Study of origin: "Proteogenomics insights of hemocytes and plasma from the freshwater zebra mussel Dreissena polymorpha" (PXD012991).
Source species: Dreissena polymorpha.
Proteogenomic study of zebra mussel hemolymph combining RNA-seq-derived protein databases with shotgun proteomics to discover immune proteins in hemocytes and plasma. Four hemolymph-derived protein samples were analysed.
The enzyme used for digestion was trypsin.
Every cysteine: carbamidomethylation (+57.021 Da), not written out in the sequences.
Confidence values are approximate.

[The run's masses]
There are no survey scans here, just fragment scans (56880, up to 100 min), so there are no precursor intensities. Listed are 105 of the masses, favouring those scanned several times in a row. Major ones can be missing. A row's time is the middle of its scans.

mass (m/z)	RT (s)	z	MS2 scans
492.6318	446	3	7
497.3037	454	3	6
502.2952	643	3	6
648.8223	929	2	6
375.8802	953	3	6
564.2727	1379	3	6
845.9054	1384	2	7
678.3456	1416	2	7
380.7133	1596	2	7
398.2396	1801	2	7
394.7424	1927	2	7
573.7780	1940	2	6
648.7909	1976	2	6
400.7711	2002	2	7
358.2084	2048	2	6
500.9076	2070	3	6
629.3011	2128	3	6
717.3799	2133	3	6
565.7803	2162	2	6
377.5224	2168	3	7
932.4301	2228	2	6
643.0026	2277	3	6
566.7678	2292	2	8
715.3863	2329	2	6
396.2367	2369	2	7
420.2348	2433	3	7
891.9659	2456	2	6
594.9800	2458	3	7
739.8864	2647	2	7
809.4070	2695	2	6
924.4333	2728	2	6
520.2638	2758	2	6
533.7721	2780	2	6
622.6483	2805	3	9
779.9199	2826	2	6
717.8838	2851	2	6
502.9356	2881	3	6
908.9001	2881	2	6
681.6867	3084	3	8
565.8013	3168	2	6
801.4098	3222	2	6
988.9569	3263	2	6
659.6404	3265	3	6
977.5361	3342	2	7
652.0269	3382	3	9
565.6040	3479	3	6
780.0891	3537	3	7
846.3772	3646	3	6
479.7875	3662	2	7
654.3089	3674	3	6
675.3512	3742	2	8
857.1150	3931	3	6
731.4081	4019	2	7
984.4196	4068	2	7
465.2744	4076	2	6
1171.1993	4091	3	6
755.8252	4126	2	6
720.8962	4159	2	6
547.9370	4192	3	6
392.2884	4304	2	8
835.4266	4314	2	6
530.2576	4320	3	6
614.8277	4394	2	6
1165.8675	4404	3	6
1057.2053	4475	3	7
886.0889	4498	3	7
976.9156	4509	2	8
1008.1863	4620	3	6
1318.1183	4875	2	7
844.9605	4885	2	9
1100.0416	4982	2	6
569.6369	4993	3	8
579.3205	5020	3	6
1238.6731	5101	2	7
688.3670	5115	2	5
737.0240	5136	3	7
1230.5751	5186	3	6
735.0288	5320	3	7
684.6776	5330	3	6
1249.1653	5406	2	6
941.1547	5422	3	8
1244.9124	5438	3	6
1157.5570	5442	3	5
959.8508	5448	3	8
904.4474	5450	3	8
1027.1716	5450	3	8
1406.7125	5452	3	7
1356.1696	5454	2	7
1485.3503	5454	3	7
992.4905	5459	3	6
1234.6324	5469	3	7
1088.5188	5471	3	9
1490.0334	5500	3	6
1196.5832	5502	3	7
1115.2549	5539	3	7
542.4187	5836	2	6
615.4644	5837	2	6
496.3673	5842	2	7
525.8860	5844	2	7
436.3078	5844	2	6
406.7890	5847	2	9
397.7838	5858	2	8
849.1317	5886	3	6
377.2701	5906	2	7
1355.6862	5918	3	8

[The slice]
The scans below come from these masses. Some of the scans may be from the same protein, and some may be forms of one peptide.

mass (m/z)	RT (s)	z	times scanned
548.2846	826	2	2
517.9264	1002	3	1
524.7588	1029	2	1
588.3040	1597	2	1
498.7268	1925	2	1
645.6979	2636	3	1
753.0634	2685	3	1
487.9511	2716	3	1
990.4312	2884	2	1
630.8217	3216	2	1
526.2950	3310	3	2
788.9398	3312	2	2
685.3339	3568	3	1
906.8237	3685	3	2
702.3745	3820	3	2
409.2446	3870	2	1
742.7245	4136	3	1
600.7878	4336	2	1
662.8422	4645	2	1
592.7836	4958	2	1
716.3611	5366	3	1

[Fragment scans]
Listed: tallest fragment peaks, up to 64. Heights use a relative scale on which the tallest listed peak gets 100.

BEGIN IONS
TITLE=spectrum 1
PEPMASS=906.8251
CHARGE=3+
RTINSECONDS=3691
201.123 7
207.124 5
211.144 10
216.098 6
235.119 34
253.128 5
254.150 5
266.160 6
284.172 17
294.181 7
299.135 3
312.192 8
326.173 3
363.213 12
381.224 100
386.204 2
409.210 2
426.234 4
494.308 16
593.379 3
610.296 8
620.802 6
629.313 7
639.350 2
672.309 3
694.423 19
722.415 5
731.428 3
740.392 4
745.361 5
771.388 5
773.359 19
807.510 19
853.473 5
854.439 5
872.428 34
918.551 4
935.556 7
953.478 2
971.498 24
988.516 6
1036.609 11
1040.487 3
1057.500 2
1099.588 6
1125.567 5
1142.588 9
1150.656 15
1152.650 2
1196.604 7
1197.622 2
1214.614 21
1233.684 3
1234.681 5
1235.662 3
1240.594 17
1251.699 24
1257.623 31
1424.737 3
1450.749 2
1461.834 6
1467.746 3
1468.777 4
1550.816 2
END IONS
Peaks accounted for: none
Assignment: no reliable match

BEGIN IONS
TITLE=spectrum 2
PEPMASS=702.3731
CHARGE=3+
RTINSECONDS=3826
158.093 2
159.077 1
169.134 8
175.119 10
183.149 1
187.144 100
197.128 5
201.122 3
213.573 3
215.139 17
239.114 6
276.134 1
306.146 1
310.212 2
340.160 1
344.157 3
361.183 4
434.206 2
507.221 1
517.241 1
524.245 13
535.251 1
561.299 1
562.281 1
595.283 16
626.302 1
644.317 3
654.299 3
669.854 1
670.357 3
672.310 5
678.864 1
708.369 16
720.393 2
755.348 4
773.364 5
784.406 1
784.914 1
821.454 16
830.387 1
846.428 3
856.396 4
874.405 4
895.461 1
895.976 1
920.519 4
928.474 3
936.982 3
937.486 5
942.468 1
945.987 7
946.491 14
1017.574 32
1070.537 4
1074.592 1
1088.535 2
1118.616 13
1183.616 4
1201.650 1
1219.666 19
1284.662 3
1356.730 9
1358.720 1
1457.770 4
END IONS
Peaks accounted for: none
Assignment: unassigned

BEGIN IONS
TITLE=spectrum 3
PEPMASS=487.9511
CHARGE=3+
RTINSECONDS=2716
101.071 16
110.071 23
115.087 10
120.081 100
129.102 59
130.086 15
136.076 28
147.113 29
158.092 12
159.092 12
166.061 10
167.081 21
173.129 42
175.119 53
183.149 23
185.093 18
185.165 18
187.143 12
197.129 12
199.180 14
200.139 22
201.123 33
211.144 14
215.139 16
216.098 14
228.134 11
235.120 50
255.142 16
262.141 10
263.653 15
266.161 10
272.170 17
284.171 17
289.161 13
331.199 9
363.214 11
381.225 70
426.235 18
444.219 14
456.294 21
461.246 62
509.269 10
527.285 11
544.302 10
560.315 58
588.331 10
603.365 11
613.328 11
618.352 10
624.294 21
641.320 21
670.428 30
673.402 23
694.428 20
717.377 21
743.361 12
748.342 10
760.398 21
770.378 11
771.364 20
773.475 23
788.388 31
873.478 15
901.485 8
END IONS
Peaks accounted for: y3 (381.225); y1-H2O (129.102); y1 (147.113); immonium H (110.071); a2 (183.149); y6 (694.428); b4 (426.235); y2 (284.171); immonium Q (101.071); y1-NH3 (130.086); b2 (211.144); y3-H2O (363.214); b5 (527.285); y2-H2O (266.161); b5-H2O (509.269)
Assignment: PLTNTQITVIPHK, secure

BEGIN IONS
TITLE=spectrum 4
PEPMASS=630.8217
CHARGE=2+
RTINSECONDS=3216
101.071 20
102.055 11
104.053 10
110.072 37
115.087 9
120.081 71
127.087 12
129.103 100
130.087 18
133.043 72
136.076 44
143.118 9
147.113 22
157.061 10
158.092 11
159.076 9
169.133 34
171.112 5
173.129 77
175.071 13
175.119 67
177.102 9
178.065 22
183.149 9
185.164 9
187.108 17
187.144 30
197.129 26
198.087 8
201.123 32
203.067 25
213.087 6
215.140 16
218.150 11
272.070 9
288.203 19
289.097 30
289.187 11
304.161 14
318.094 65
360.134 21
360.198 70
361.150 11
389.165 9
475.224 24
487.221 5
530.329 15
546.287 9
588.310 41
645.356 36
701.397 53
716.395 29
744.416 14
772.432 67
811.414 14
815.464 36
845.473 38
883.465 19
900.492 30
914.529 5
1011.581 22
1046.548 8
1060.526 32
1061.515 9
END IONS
Peaks accounted for: a2 (173.129); immonium C(cam) (133.043); y3 (360.198); y7 (772.432); y1 (175.119); y6 (701.397); y5 (588.310); b2 (201.123); y9 (1060.526); y8 (900.492); y4 (475.224); internal-CQA (360.134); immonium Q (101.071); y8-NH3 (883.465); y1-NH3 (158.092); b3 (361.150)
Assignment: SLCQALLDGQR, secure
Looks chimeric with: SDDVTVDAGLAAK/2 at m/z 631.32, with y1 (147.113); b2 (203.067); y2 (218.150); y3 (289.187); b3 (318.094); y6 (530.329); y7 (645.356); y9 (845.473)

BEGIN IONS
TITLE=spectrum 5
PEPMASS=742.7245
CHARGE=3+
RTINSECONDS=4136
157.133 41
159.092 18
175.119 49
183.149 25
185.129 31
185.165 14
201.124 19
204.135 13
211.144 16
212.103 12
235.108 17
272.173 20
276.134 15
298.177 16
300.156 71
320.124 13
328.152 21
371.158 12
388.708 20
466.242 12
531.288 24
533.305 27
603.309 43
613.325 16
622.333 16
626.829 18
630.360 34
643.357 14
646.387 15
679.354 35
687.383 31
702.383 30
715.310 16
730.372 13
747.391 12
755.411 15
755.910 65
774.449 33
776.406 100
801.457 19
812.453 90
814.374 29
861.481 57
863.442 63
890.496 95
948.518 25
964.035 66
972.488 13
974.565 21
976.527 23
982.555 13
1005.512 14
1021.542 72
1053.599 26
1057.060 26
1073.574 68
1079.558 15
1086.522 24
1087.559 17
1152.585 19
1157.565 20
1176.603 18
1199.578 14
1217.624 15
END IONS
Peaks accounted for: y8 (776.406); y11 (1073.574); y9 (863.442); y1 (175.119); y7 (679.354); y10 (976.527); y8++ (388.708); b9 (1152.585); internal-PLS (298.177); y6 (622.333); b8 (1005.512); internal-PGG (212.103); y4 (466.242)
Assignment: KKDPNFFQFPLSPGGVAYGR at M+1, probable

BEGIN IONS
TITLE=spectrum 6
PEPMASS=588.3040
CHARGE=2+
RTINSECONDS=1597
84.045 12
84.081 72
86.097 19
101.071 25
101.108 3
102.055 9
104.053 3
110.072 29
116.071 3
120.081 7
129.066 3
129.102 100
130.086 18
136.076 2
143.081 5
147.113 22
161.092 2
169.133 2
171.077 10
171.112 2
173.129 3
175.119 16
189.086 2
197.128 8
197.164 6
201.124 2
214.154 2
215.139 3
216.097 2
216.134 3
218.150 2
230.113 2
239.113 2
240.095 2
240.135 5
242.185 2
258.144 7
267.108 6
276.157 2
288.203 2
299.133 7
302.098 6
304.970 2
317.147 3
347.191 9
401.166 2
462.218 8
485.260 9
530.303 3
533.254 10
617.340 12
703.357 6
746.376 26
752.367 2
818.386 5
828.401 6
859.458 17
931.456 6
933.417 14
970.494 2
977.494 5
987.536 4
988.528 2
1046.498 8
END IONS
Peaks accounted for: y6 (746.376); immonium Q (101.071); immonium L/I (86.097); y7 (859.458); y1 (175.119); y5 (617.340); immonium E-H2O (84.045); b2-H2O (171.077); y8-H2O++ (485.260); immonium E (102.055); b3-H2O (299.133); y8 (987.536); y4 (530.303); b3 (317.147); y8-NH3 (970.494); y2 (288.203); b2 (189.086); a2 (161.092)
Assignment: STQIESQNLR, secure

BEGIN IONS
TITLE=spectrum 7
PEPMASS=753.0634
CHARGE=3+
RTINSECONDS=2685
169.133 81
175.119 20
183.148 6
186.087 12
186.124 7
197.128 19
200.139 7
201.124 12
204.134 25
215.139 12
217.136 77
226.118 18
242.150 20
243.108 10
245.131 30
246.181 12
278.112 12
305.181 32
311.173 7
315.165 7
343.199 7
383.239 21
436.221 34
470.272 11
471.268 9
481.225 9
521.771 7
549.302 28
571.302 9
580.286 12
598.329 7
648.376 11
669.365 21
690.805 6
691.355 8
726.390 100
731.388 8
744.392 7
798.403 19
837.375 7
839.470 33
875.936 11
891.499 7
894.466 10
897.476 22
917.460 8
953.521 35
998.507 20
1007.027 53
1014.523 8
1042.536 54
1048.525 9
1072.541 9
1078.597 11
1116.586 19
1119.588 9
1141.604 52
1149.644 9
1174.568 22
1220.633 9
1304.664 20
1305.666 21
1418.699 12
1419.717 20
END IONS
Peaks accounted for: y7 (726.390); a2 (217.136); b9 (1042.536); y18++ (1007.027); b10 (1141.604); y9 (953.521); y8 (839.470); b2 (245.131); y3 (383.239); b11 13C (1305.666); y6 (669.365); b11 (1304.664); y18-NH3++ (998.507); internal-LGA (242.150); y10 (1116.586); y2 (246.181); internal-YN (278.112); b12 (1418.699); y4 (470.272); b16++ (894.466); b10++ (571.302); y19++ (1072.541); internal-SQVR (471.268); y5 (598.329); internal-SQV (315.165); b9++ (521.771)
Assignment: IMSQVRPTEVYNLGAQSHVK, secure

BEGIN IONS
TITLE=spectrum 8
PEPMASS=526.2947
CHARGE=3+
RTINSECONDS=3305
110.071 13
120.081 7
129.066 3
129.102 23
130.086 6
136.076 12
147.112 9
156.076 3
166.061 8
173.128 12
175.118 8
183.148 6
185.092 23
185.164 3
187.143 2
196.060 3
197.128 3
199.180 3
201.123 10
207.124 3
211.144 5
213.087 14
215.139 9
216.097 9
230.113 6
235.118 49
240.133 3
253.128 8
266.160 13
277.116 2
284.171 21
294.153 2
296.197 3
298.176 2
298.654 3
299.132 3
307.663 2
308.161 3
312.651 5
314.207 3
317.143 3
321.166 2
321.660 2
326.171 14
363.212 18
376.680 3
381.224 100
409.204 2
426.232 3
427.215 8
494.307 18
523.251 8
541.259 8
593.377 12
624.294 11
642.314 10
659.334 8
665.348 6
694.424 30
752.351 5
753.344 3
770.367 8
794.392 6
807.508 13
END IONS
Relative to scan 3, the neutral mass is about 115.03 Da heavier. Recurring here: scan 3's y1, y2, y3 and y6. Moved by the same mass: that scan's b2 to 326.171 (b3 here), b4 to 541.259 (b5 here), b5 to 642.314 (b6 here).
Peaks accounted for: y3 (381.224); internal-PH (235.118); y6 (694.424); y1-H2O (129.102); a2 (185.092); y2 (284.171); y3-H2O (363.212); y4 (494.307); b2 (213.087); b3 (326.171); y2-H2O (266.160); y7 (807.508); immonium H (110.071); y5 (593.377); internal-TV-CO (173.128); b6-H2O (624.294); internal-TV (201.123); b6 (642.314); internal-TN (216.097); y1 (147.112); internal-LT (215.139); b5 (541.259); b7 (770.367); b4 (427.215); b5-H2O (523.251); internal-TQ (230.113); internal-PL-CO (183.148); y1-NH3 (130.086); b7-H2O (752.351); internal-PL (211.144); b3-H2O (308.161); internal-PH-CO (207.124); internal-PLTN (426.232); internal-TNT (317.143); internal-LT-H2O (197.128); b7-NH3 (753.344); internal-ITV-H2O (296.197); internal-TNT-H2O (299.132); internal-ITV (314.207); internal-LT-CO (187.143); b4-H2O (409.204); a3 (298.176)
Assignment: DPLTNTQITVIPHK, secure

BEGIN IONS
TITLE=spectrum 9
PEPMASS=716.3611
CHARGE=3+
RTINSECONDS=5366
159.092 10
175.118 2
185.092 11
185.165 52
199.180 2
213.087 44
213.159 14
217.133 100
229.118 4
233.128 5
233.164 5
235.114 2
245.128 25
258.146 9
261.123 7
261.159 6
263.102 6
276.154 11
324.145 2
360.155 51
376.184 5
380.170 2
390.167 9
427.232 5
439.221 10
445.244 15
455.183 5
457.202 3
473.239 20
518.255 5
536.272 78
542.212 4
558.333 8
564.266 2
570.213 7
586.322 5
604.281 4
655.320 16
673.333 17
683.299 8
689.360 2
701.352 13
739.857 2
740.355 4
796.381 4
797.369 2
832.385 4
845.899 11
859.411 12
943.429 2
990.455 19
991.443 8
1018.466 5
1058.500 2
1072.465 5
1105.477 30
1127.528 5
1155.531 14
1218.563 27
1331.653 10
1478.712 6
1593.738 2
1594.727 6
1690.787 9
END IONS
Peaks accounted for: internal-PF-CO (217.133); y4 (536.272); a2 (185.165); internal-FPD (360.155); internal-PD (213.087); y8 (1105.477); y9 (1218.563); internal-PF (245.128); internal-PDFL (473.239); y7 (990.455); y5 (673.333); y5-H2O (655.320); b2 (213.159); internal-PDFLLD (701.352); y6 (859.411); y13++ (845.899); internal-PD-CO (185.092); y2 (276.154); y10 (1331.653); y3 (439.221); immonium W (159.092); internal-PYE (390.167); y13 (1690.787); y2-H2O (258.146); internal-PY (261.123); internal-DMWH (570.213); y11 (1478.712); internal-FL (261.159); internal-DF (263.102); internal-FL-CO (233.164); internal-PDFLL (586.322); y4-H2O (518.255); internal-PY-CO (233.128); internal-DFL (376.184); internal-MWH (455.183); y11++ 13C (740.355); internal-LD (229.118); y12 (1593.738); y11++ (739.857); y12++ (797.369); internal-WH (324.145)
Assignment: VLPFPDFLLDMWHPYEK, secure

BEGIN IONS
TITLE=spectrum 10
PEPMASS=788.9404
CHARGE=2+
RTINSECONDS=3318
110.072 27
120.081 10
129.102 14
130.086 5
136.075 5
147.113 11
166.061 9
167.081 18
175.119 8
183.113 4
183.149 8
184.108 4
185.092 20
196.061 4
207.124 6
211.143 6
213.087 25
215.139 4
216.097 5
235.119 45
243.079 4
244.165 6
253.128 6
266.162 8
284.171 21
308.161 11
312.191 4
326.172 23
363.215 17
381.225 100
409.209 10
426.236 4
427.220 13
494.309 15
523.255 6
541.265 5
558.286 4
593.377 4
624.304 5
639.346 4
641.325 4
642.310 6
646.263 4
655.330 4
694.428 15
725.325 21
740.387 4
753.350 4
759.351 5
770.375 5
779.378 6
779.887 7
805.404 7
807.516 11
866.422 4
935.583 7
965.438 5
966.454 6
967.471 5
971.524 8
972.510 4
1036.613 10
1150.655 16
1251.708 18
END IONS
The same neutral mass as scan 8, at another charge and at about the same time. The peaks in common include that scan's b7, y1, y2, y3, y4, y5, y6 and y7.
Peaks accounted for: y3 (381.225); internal-PH (235.119); immonium H (110.072); b2 (213.087); b3 (326.172); y2 (284.171); a2 (185.092); y11 (1251.708); y3-H2O (363.215); y10 (1150.655); y4 (494.309); y6 (694.428); y1-H2O (129.102); b4 (427.220); b3-H2O (308.161); y7 (807.516); y1 (147.113); y9 (1036.613); b4-H2O (409.209); y2-H2O (266.162); internal-PL-CO (183.149); b6 (642.310); b5-H2O (523.255); internal-PL (211.143); internal-PH-CO (207.124); b9-NH3 (967.471); y1-NH3 (130.086); b6-H2O (624.304); b5 (541.265); b7 (770.375); internal-TN (216.097); internal-LT (215.139); b7-NH3 (753.350); y5 (593.377); internal-PLT (312.191); b8-NH3 (866.422); internal-PLTN (426.236)
Assignment: DPLTNTQITVIPHK, secure

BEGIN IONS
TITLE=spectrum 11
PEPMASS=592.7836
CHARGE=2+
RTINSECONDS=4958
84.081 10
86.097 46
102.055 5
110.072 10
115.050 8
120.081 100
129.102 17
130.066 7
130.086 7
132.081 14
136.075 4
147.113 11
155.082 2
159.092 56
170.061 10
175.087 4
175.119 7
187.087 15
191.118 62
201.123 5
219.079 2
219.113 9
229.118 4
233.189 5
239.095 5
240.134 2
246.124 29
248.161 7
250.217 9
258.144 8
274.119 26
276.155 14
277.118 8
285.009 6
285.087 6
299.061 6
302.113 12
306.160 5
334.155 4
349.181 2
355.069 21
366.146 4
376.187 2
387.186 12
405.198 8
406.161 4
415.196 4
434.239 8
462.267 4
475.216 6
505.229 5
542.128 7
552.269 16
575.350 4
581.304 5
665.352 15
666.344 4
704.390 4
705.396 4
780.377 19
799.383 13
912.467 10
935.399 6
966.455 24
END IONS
Peaks accounted for: immonium F (120.081); a2 (191.118); immonium W (159.092); immonium L/I (86.097); internal-WD-CO (274.119); y7 (966.455); b6 (780.377); y1-H2O (129.102); y4 (552.269); y5 (665.352); y2 (276.155); b3-H2O (387.186); internal-WD (302.113); y1 (147.113); immonium K-NH3 (84.081); b2 (219.113); y2-H2O (258.144); internal-FE (277.118); b3 (405.198); y1-NH3 (130.086); y7-NH3++ (475.216); internal-DLFE (505.229); internal-FW-CO (306.160); immonium E (102.055); internal-DL-CO (201.123); internal-DL (229.118); internal-FEE (406.161); internal-WDL (415.196); internal-FW (334.155); internal-DLF (376.187)
Assignment: AFWDLFEEK, secure

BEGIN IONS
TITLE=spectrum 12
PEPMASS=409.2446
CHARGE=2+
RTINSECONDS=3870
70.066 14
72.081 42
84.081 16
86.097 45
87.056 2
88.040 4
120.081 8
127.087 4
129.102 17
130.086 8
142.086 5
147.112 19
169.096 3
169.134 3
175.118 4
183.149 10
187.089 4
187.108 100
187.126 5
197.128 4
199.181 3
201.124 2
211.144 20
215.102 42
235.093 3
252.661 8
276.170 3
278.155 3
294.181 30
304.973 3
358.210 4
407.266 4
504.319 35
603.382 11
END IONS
Peaks accounted for: a2 (187.108); immonium L/I (86.097); immonium V (72.081); b2 (215.102); y4 (504.319); y2 (294.181); internal-PL (211.144); y1 (147.112); y1-H2O (129.102); immonium K-NH3 (84.081); immonium P (70.066); y5 (603.382); internal-PL-CO (183.149); y1-NH3 (130.086); immonium F (120.081); y4++ (252.661); y3 (407.266); internal-VP (197.128); internal-PLF (358.210); a1 (88.040); internal-VP-CO (169.134); y2-H2O (276.170)
Assignment: DVVPLFK, secure

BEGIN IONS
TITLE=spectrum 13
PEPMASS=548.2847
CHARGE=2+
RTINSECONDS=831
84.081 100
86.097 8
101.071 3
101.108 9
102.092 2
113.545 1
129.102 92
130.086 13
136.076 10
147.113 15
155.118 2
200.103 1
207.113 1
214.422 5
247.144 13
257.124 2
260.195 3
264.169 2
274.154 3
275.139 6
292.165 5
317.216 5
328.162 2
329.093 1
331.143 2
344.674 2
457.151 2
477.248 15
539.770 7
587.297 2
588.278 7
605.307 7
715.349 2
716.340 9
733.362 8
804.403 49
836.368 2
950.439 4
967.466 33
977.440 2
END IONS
Peaks accounted for: immonium K-NH3 (84.081); y1-H2O (129.102); y7 (804.403); y8 (967.466); y4 (477.248); y1 (147.113); y1-NH3 (130.086); immonium Y (136.076); a1 (101.108); y6-NH3 (716.340); immonium L/I (86.097); y6 (733.362); y5 (605.307); y5-NH3 (588.278); p-NH3++ (539.770); b2-NH3 (275.139); y3 (317.216); b2 (292.165); y8-NH3 (950.439); y2 (260.195); immonium Q (101.071); b2-H2O (274.154); internal-QQ (257.124); b7 (836.368); internal-AQQ (328.162); a2 (264.169); internal-CGL (331.143); internal-AQ (200.103)
Assignment: KYAQQCGLK, secure

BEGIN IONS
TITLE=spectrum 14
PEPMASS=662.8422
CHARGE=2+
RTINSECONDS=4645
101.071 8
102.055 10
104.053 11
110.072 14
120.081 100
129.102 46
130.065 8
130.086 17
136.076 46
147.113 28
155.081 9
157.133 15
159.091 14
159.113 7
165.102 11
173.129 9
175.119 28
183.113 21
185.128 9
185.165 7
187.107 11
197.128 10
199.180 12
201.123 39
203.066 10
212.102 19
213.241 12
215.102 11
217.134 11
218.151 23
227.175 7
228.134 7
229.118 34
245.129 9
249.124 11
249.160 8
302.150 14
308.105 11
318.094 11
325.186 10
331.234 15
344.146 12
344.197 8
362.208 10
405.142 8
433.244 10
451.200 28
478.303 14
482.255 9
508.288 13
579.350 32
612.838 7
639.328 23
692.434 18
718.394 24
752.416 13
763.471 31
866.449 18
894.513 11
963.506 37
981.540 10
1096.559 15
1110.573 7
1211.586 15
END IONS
Peaks accounted for: immonium F (120.081); y1-H2O (129.102); a2 (201.123); b2 (229.118); y5 (579.350); y7 (763.471); y1 (147.113); y2 (218.151); y6 (692.434); y1-NH3 (130.086); y10 (1096.559); y3 (331.234); y11 (1211.586); y4 (478.303); b3 (344.146); immonium M (104.053); y8 (894.513); internal-DDS (318.094); internal-ITF (362.208); internal-AITF (433.244); y9 (981.540); internal-ITF-H2O (344.197); internal-DSMA (405.142)
Assignment: LDDSMAITFLAK, secure

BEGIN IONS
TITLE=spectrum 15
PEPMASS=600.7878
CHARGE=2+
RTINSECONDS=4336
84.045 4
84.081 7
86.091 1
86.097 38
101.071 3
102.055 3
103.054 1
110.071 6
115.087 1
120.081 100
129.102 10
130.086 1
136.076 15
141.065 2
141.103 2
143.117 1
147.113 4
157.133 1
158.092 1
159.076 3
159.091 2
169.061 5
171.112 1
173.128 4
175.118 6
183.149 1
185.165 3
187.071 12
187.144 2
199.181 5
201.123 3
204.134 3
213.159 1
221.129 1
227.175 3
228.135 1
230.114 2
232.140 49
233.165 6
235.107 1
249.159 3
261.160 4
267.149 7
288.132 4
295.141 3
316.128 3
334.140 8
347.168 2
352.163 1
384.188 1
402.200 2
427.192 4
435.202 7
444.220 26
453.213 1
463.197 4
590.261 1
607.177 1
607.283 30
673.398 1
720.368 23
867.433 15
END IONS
Peaks accounted for: immonium F (120.081); y2 (232.140); immonium L/I (86.097); y5 (607.283); y4 (444.220); y6 (720.368); y7 (867.433); immonium Y (136.076); b2 (187.071); b3 (334.140); internal-FL-CO (233.165); y1 (175.118); b2-H2O (169.061); immonium E-H2O (84.045); internal-FL (261.160); b4-H2O (463.197); y4-NH3 (427.192); a2 (159.076); a1 (102.055); b3-H2O (316.128); y5-H2O++ (295.141); y3 (347.168); y5-NH3 (590.261); internal-GFF (352.163); y1-NH3 (158.092)
Assignment: EGFFLYPDGR, secure

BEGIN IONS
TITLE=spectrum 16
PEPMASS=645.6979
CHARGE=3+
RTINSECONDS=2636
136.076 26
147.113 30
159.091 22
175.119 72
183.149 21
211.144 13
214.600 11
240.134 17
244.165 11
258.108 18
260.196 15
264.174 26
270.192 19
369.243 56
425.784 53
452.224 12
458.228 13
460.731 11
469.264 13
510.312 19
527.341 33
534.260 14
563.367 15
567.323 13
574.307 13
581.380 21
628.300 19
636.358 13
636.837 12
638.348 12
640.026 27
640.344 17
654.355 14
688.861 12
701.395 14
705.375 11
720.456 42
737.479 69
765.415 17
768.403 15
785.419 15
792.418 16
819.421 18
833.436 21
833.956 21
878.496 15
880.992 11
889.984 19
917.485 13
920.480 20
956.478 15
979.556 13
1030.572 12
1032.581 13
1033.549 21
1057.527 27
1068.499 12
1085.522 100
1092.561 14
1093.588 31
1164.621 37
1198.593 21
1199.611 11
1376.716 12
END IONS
Peaks accounted for: b10 (1085.522); y1 (175.119); y6 (737.479); y6++ (369.243); y7++ (425.784); y6-NH3 (720.456); y4 (527.341); p-NH3+++ (640.026); a10 (1057.527); y4++ (264.174); internal-IP-CO (183.149); y4-NH3 (510.312); b2 (270.192); y16++ (889.984); b4-NH3++ (240.134); b7 (768.403); b9 (956.478); internal-PLPVR (563.367); b10-H2O++ (534.260); b6 (654.355); internal-IP (211.144); b5 (567.323); b10-NH3 (1068.499); b16++ (880.992)
Assignment: RIPEASNSTEIPLPVRR, secure

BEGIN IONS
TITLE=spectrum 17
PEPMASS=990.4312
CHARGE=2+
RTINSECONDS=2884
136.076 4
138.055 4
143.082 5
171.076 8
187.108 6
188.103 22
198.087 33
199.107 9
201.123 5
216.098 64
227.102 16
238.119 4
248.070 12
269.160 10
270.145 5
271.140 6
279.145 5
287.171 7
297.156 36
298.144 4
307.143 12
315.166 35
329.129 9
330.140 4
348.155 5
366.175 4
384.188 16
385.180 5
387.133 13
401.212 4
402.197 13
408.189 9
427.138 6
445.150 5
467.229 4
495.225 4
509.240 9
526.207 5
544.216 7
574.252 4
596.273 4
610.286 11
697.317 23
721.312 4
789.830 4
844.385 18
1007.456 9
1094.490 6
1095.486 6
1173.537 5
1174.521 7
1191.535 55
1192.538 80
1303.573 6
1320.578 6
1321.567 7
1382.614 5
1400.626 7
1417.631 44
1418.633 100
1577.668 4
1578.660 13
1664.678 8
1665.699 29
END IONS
Peaks accounted for: none
Assignment: unknown
A peptide near this m/z would explain some peaks: NTVSCPEPSYFSTTTCK/2 at m/z 989.93, with b2 (216.098); y2 (307.143); b3 (315.166); b4 (402.197); y3 (408.189); y4 (509.240); y5 (610.286); y6 (697.317); y7 (844.385); y8 (1007.456); y10 (1191.535); y11 (1320.578); y12 (1417.631); y13 (1577.668)

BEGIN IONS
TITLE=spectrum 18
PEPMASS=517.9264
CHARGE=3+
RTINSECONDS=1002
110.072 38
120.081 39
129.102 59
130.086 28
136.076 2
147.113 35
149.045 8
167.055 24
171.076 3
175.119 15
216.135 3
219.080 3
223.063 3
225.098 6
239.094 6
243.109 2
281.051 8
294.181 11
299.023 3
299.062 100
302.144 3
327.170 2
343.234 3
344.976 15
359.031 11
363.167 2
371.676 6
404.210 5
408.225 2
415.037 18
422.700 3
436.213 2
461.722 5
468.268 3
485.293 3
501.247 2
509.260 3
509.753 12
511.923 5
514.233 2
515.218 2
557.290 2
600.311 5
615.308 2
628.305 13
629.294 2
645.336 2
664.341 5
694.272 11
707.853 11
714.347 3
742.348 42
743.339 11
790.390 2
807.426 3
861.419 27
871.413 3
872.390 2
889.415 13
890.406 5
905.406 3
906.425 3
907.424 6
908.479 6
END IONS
Peaks accounted for: immonium H (110.072); y1 (175.119); y13++ (707.853); b2 (225.098); y12++ (664.341); p-H2O+++ (511.923); y4 (485.293); y4-NH3 (468.268); y10++ (557.290)
Assignment: HSVDENGNLTPGRR, uncertain or HSDWRLFRCFK, outside chance

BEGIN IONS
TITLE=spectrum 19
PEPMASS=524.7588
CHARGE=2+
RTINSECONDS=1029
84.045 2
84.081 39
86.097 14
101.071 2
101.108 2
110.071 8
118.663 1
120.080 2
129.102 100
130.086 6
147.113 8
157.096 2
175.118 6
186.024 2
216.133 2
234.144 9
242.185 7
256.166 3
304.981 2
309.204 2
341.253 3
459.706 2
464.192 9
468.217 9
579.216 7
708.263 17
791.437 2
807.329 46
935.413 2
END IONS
Peaks accounted for: y6 (807.329); immonium K-NH3 (84.081); y5 (708.263); immonium L/I (86.097); y7++ (468.217); y3 (464.192); y4 (579.216); b2 (242.185); y1 (175.118); b3 (341.253); immonium K (101.108); y7 (935.413); y7-NH3++ (459.706); immonium E-H2O (84.045)
Assignment: LKVEDCER, secure

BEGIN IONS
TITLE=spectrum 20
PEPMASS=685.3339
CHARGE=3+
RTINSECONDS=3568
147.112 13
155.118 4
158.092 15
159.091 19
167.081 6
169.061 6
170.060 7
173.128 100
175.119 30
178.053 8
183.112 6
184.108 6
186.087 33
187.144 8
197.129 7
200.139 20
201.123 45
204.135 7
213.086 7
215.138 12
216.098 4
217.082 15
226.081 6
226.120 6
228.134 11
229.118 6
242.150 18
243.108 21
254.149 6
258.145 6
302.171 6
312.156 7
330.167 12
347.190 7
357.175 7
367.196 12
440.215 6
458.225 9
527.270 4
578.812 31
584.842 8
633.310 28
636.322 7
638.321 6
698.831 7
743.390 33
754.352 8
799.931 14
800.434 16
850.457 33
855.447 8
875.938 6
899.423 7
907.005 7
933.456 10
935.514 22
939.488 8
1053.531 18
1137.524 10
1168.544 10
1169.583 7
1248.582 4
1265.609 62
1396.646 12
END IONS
Peaks accounted for: a2 (173.128); y11 (1265.609); b2 (201.123); y11++ (633.310); y9 (1053.531); y1 (147.112); internal-ITD (330.167); y3 (367.196); y12 (1396.646); y10 (1168.544); internal-TDLQ (458.225); y13-NH3++ (754.352); y8 (939.488); internal-DLQ (357.175); y2 (204.135); internal-ITD-H2O (312.156); y12++ (698.831); b2-H2O (183.112); y5 (638.321); b3 (302.171); y11-NH3 (1248.582); y9++ (527.270)
Assignment: SITDLQMPDNTSLRDYGK, secure

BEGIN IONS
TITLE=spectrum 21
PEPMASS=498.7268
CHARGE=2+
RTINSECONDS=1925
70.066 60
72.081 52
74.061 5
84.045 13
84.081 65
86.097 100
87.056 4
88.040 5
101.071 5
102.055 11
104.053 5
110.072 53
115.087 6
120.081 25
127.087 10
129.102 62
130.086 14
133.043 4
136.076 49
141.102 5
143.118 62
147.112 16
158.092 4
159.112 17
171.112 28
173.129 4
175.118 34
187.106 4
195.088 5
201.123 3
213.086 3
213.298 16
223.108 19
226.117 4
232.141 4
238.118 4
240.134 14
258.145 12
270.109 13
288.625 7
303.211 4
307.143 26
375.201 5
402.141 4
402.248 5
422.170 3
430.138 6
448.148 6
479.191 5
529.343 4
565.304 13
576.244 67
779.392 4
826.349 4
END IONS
Peaks accounted for: immonium L/I (86.097); y5 (576.244); immonium K-NH3 (84.081); y1-H2O (129.102); a2 (143.118); immonium P (70.066); immonium Y (136.076); b2 (171.112); y2 (307.143); y1 (147.112); y1-NH3 (130.086); b3-H2O (240.134); internal-PGD (270.109); b3 (258.145); y5++ (288.625); internal-PGDC (430.138); immonium D (88.040); y4 (479.191); immonium C(cam) (133.043); internal-LS-CO (173.129); y3 (422.170); internal-LS (201.123)
Assignment: GLSYPGDCK, secure

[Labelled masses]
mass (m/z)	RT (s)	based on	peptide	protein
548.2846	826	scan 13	KYAQQCGLK	Uncharacterized protein (A0A9D4RML7)
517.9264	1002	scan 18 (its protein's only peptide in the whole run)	HSVDENGNLTPGRR (only a guess)	Citrate transport protein (A0A9D4ML44), if the peptide is right (rests on one peptide)
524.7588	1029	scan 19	LKVEDCER	Guanine nucleotide exchange factor VAV2 (A0A9D4F6F7)
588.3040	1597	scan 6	STQIESQNLR	E3 ubiquitin-protein ligase CBL (A0A9D3Y5V2)
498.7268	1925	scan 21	GLSYPGDCK	Uncharacterized protein (A0A9D4RML7)
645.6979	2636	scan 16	RIPEASNSTEIPLPVRR	E3 ubiquitin-protein ligase CBL (A0A9D3Y5V2)
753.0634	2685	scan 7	IMSQVRPTEVYNLGAQSHVK	GDP-mannose 4,6 dehydratase (A0A9D3Z1B8)
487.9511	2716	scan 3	PLTNTQITVIPHK	Uncharacterized protein (A0A9D4RML7)
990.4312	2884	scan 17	not assigned	-
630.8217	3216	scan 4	SLCQALLDGQR	E3 ubiquitin-protein ligase CBL (A0A9D3Y5V2)
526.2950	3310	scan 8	DPLTNTQITVIPHK	Uncharacterized protein (A0A9D4RML7)
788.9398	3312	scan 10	DPLTNTQITVIPHK	Uncharacterized protein (A0A9D4RML7)
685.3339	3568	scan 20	SITDLQMPDNTSLRDYGK	Guanine nucleotide exchange factor VAV2 (A0A9D4F6F7)
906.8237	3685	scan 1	not assigned	-
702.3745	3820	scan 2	not assigned	-
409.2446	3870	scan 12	DVVPLFK	T-complex protein 11-like protein 1 (A0A9D4QLZ1)
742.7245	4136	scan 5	KKDPNFFQFPLSPGGVAYGR at M+1	NADH dehydrogenase [ubiquinone] 1 beta subcomplex subunit 9 (A0A9D4IHJ2)
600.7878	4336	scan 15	EGFFLYPDGR	E3 ubiquitin-protein ligase CBL (A0A9D3Y5V2)
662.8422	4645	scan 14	LDDSMAITFLAK	Guanine nucleotide exchange factor VAV2 (A0A9D4F6F7)
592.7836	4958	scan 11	AFWDLFEEK	T-complex protein 11-like protein 1 (A0A9D4QLZ1)
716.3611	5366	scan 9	VLPFPDFLLDMWHPYEK	NADH dehydrogenase [ubiquinone] 1 beta subcomplex subunit 9 (A0A9D4IHJ2)

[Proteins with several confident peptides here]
- Scans 3, 8, 10, 13 and 21: 4 peptides of Uncharacterized protein (DPMN_037776, A0A9D4RML7). These scans cover residues 49-57, 63-71 and 83-96 of its 163 residues.
- Scans 4, 6, 15 and 16: 4 peptides of E3 ubiquitin-protein ligase CBL (DPMN_194357, A0A9D3Y5V2). These scans cover residues 102-122, 257-266 and 424-440 of its 502 residues.
- Scans 5 and 9: 2 peptides of NADH dehydrogenase [ubiquinone] 1 beta subcomplex subunit 9 (DPMN_173401, A0A9D4IHJ2). These scans cover residues 18-54 of its 91 residues.
- Scans 11 and 12: 2 peptides of T-complex protein 11-like protein 1 (DPMN_109242, A0A9D4QLZ1). These scans cover residues 113-121 and 209-215 of its 513 residues.
- Scans 14, 19 and 20: 3 peptides of Guanine nucleotide exchange factor VAV2 (DPMN_146761, A0A9D4F6F7). These scans cover residues 193-200, 277-294 and 371-382 of its 564 residues.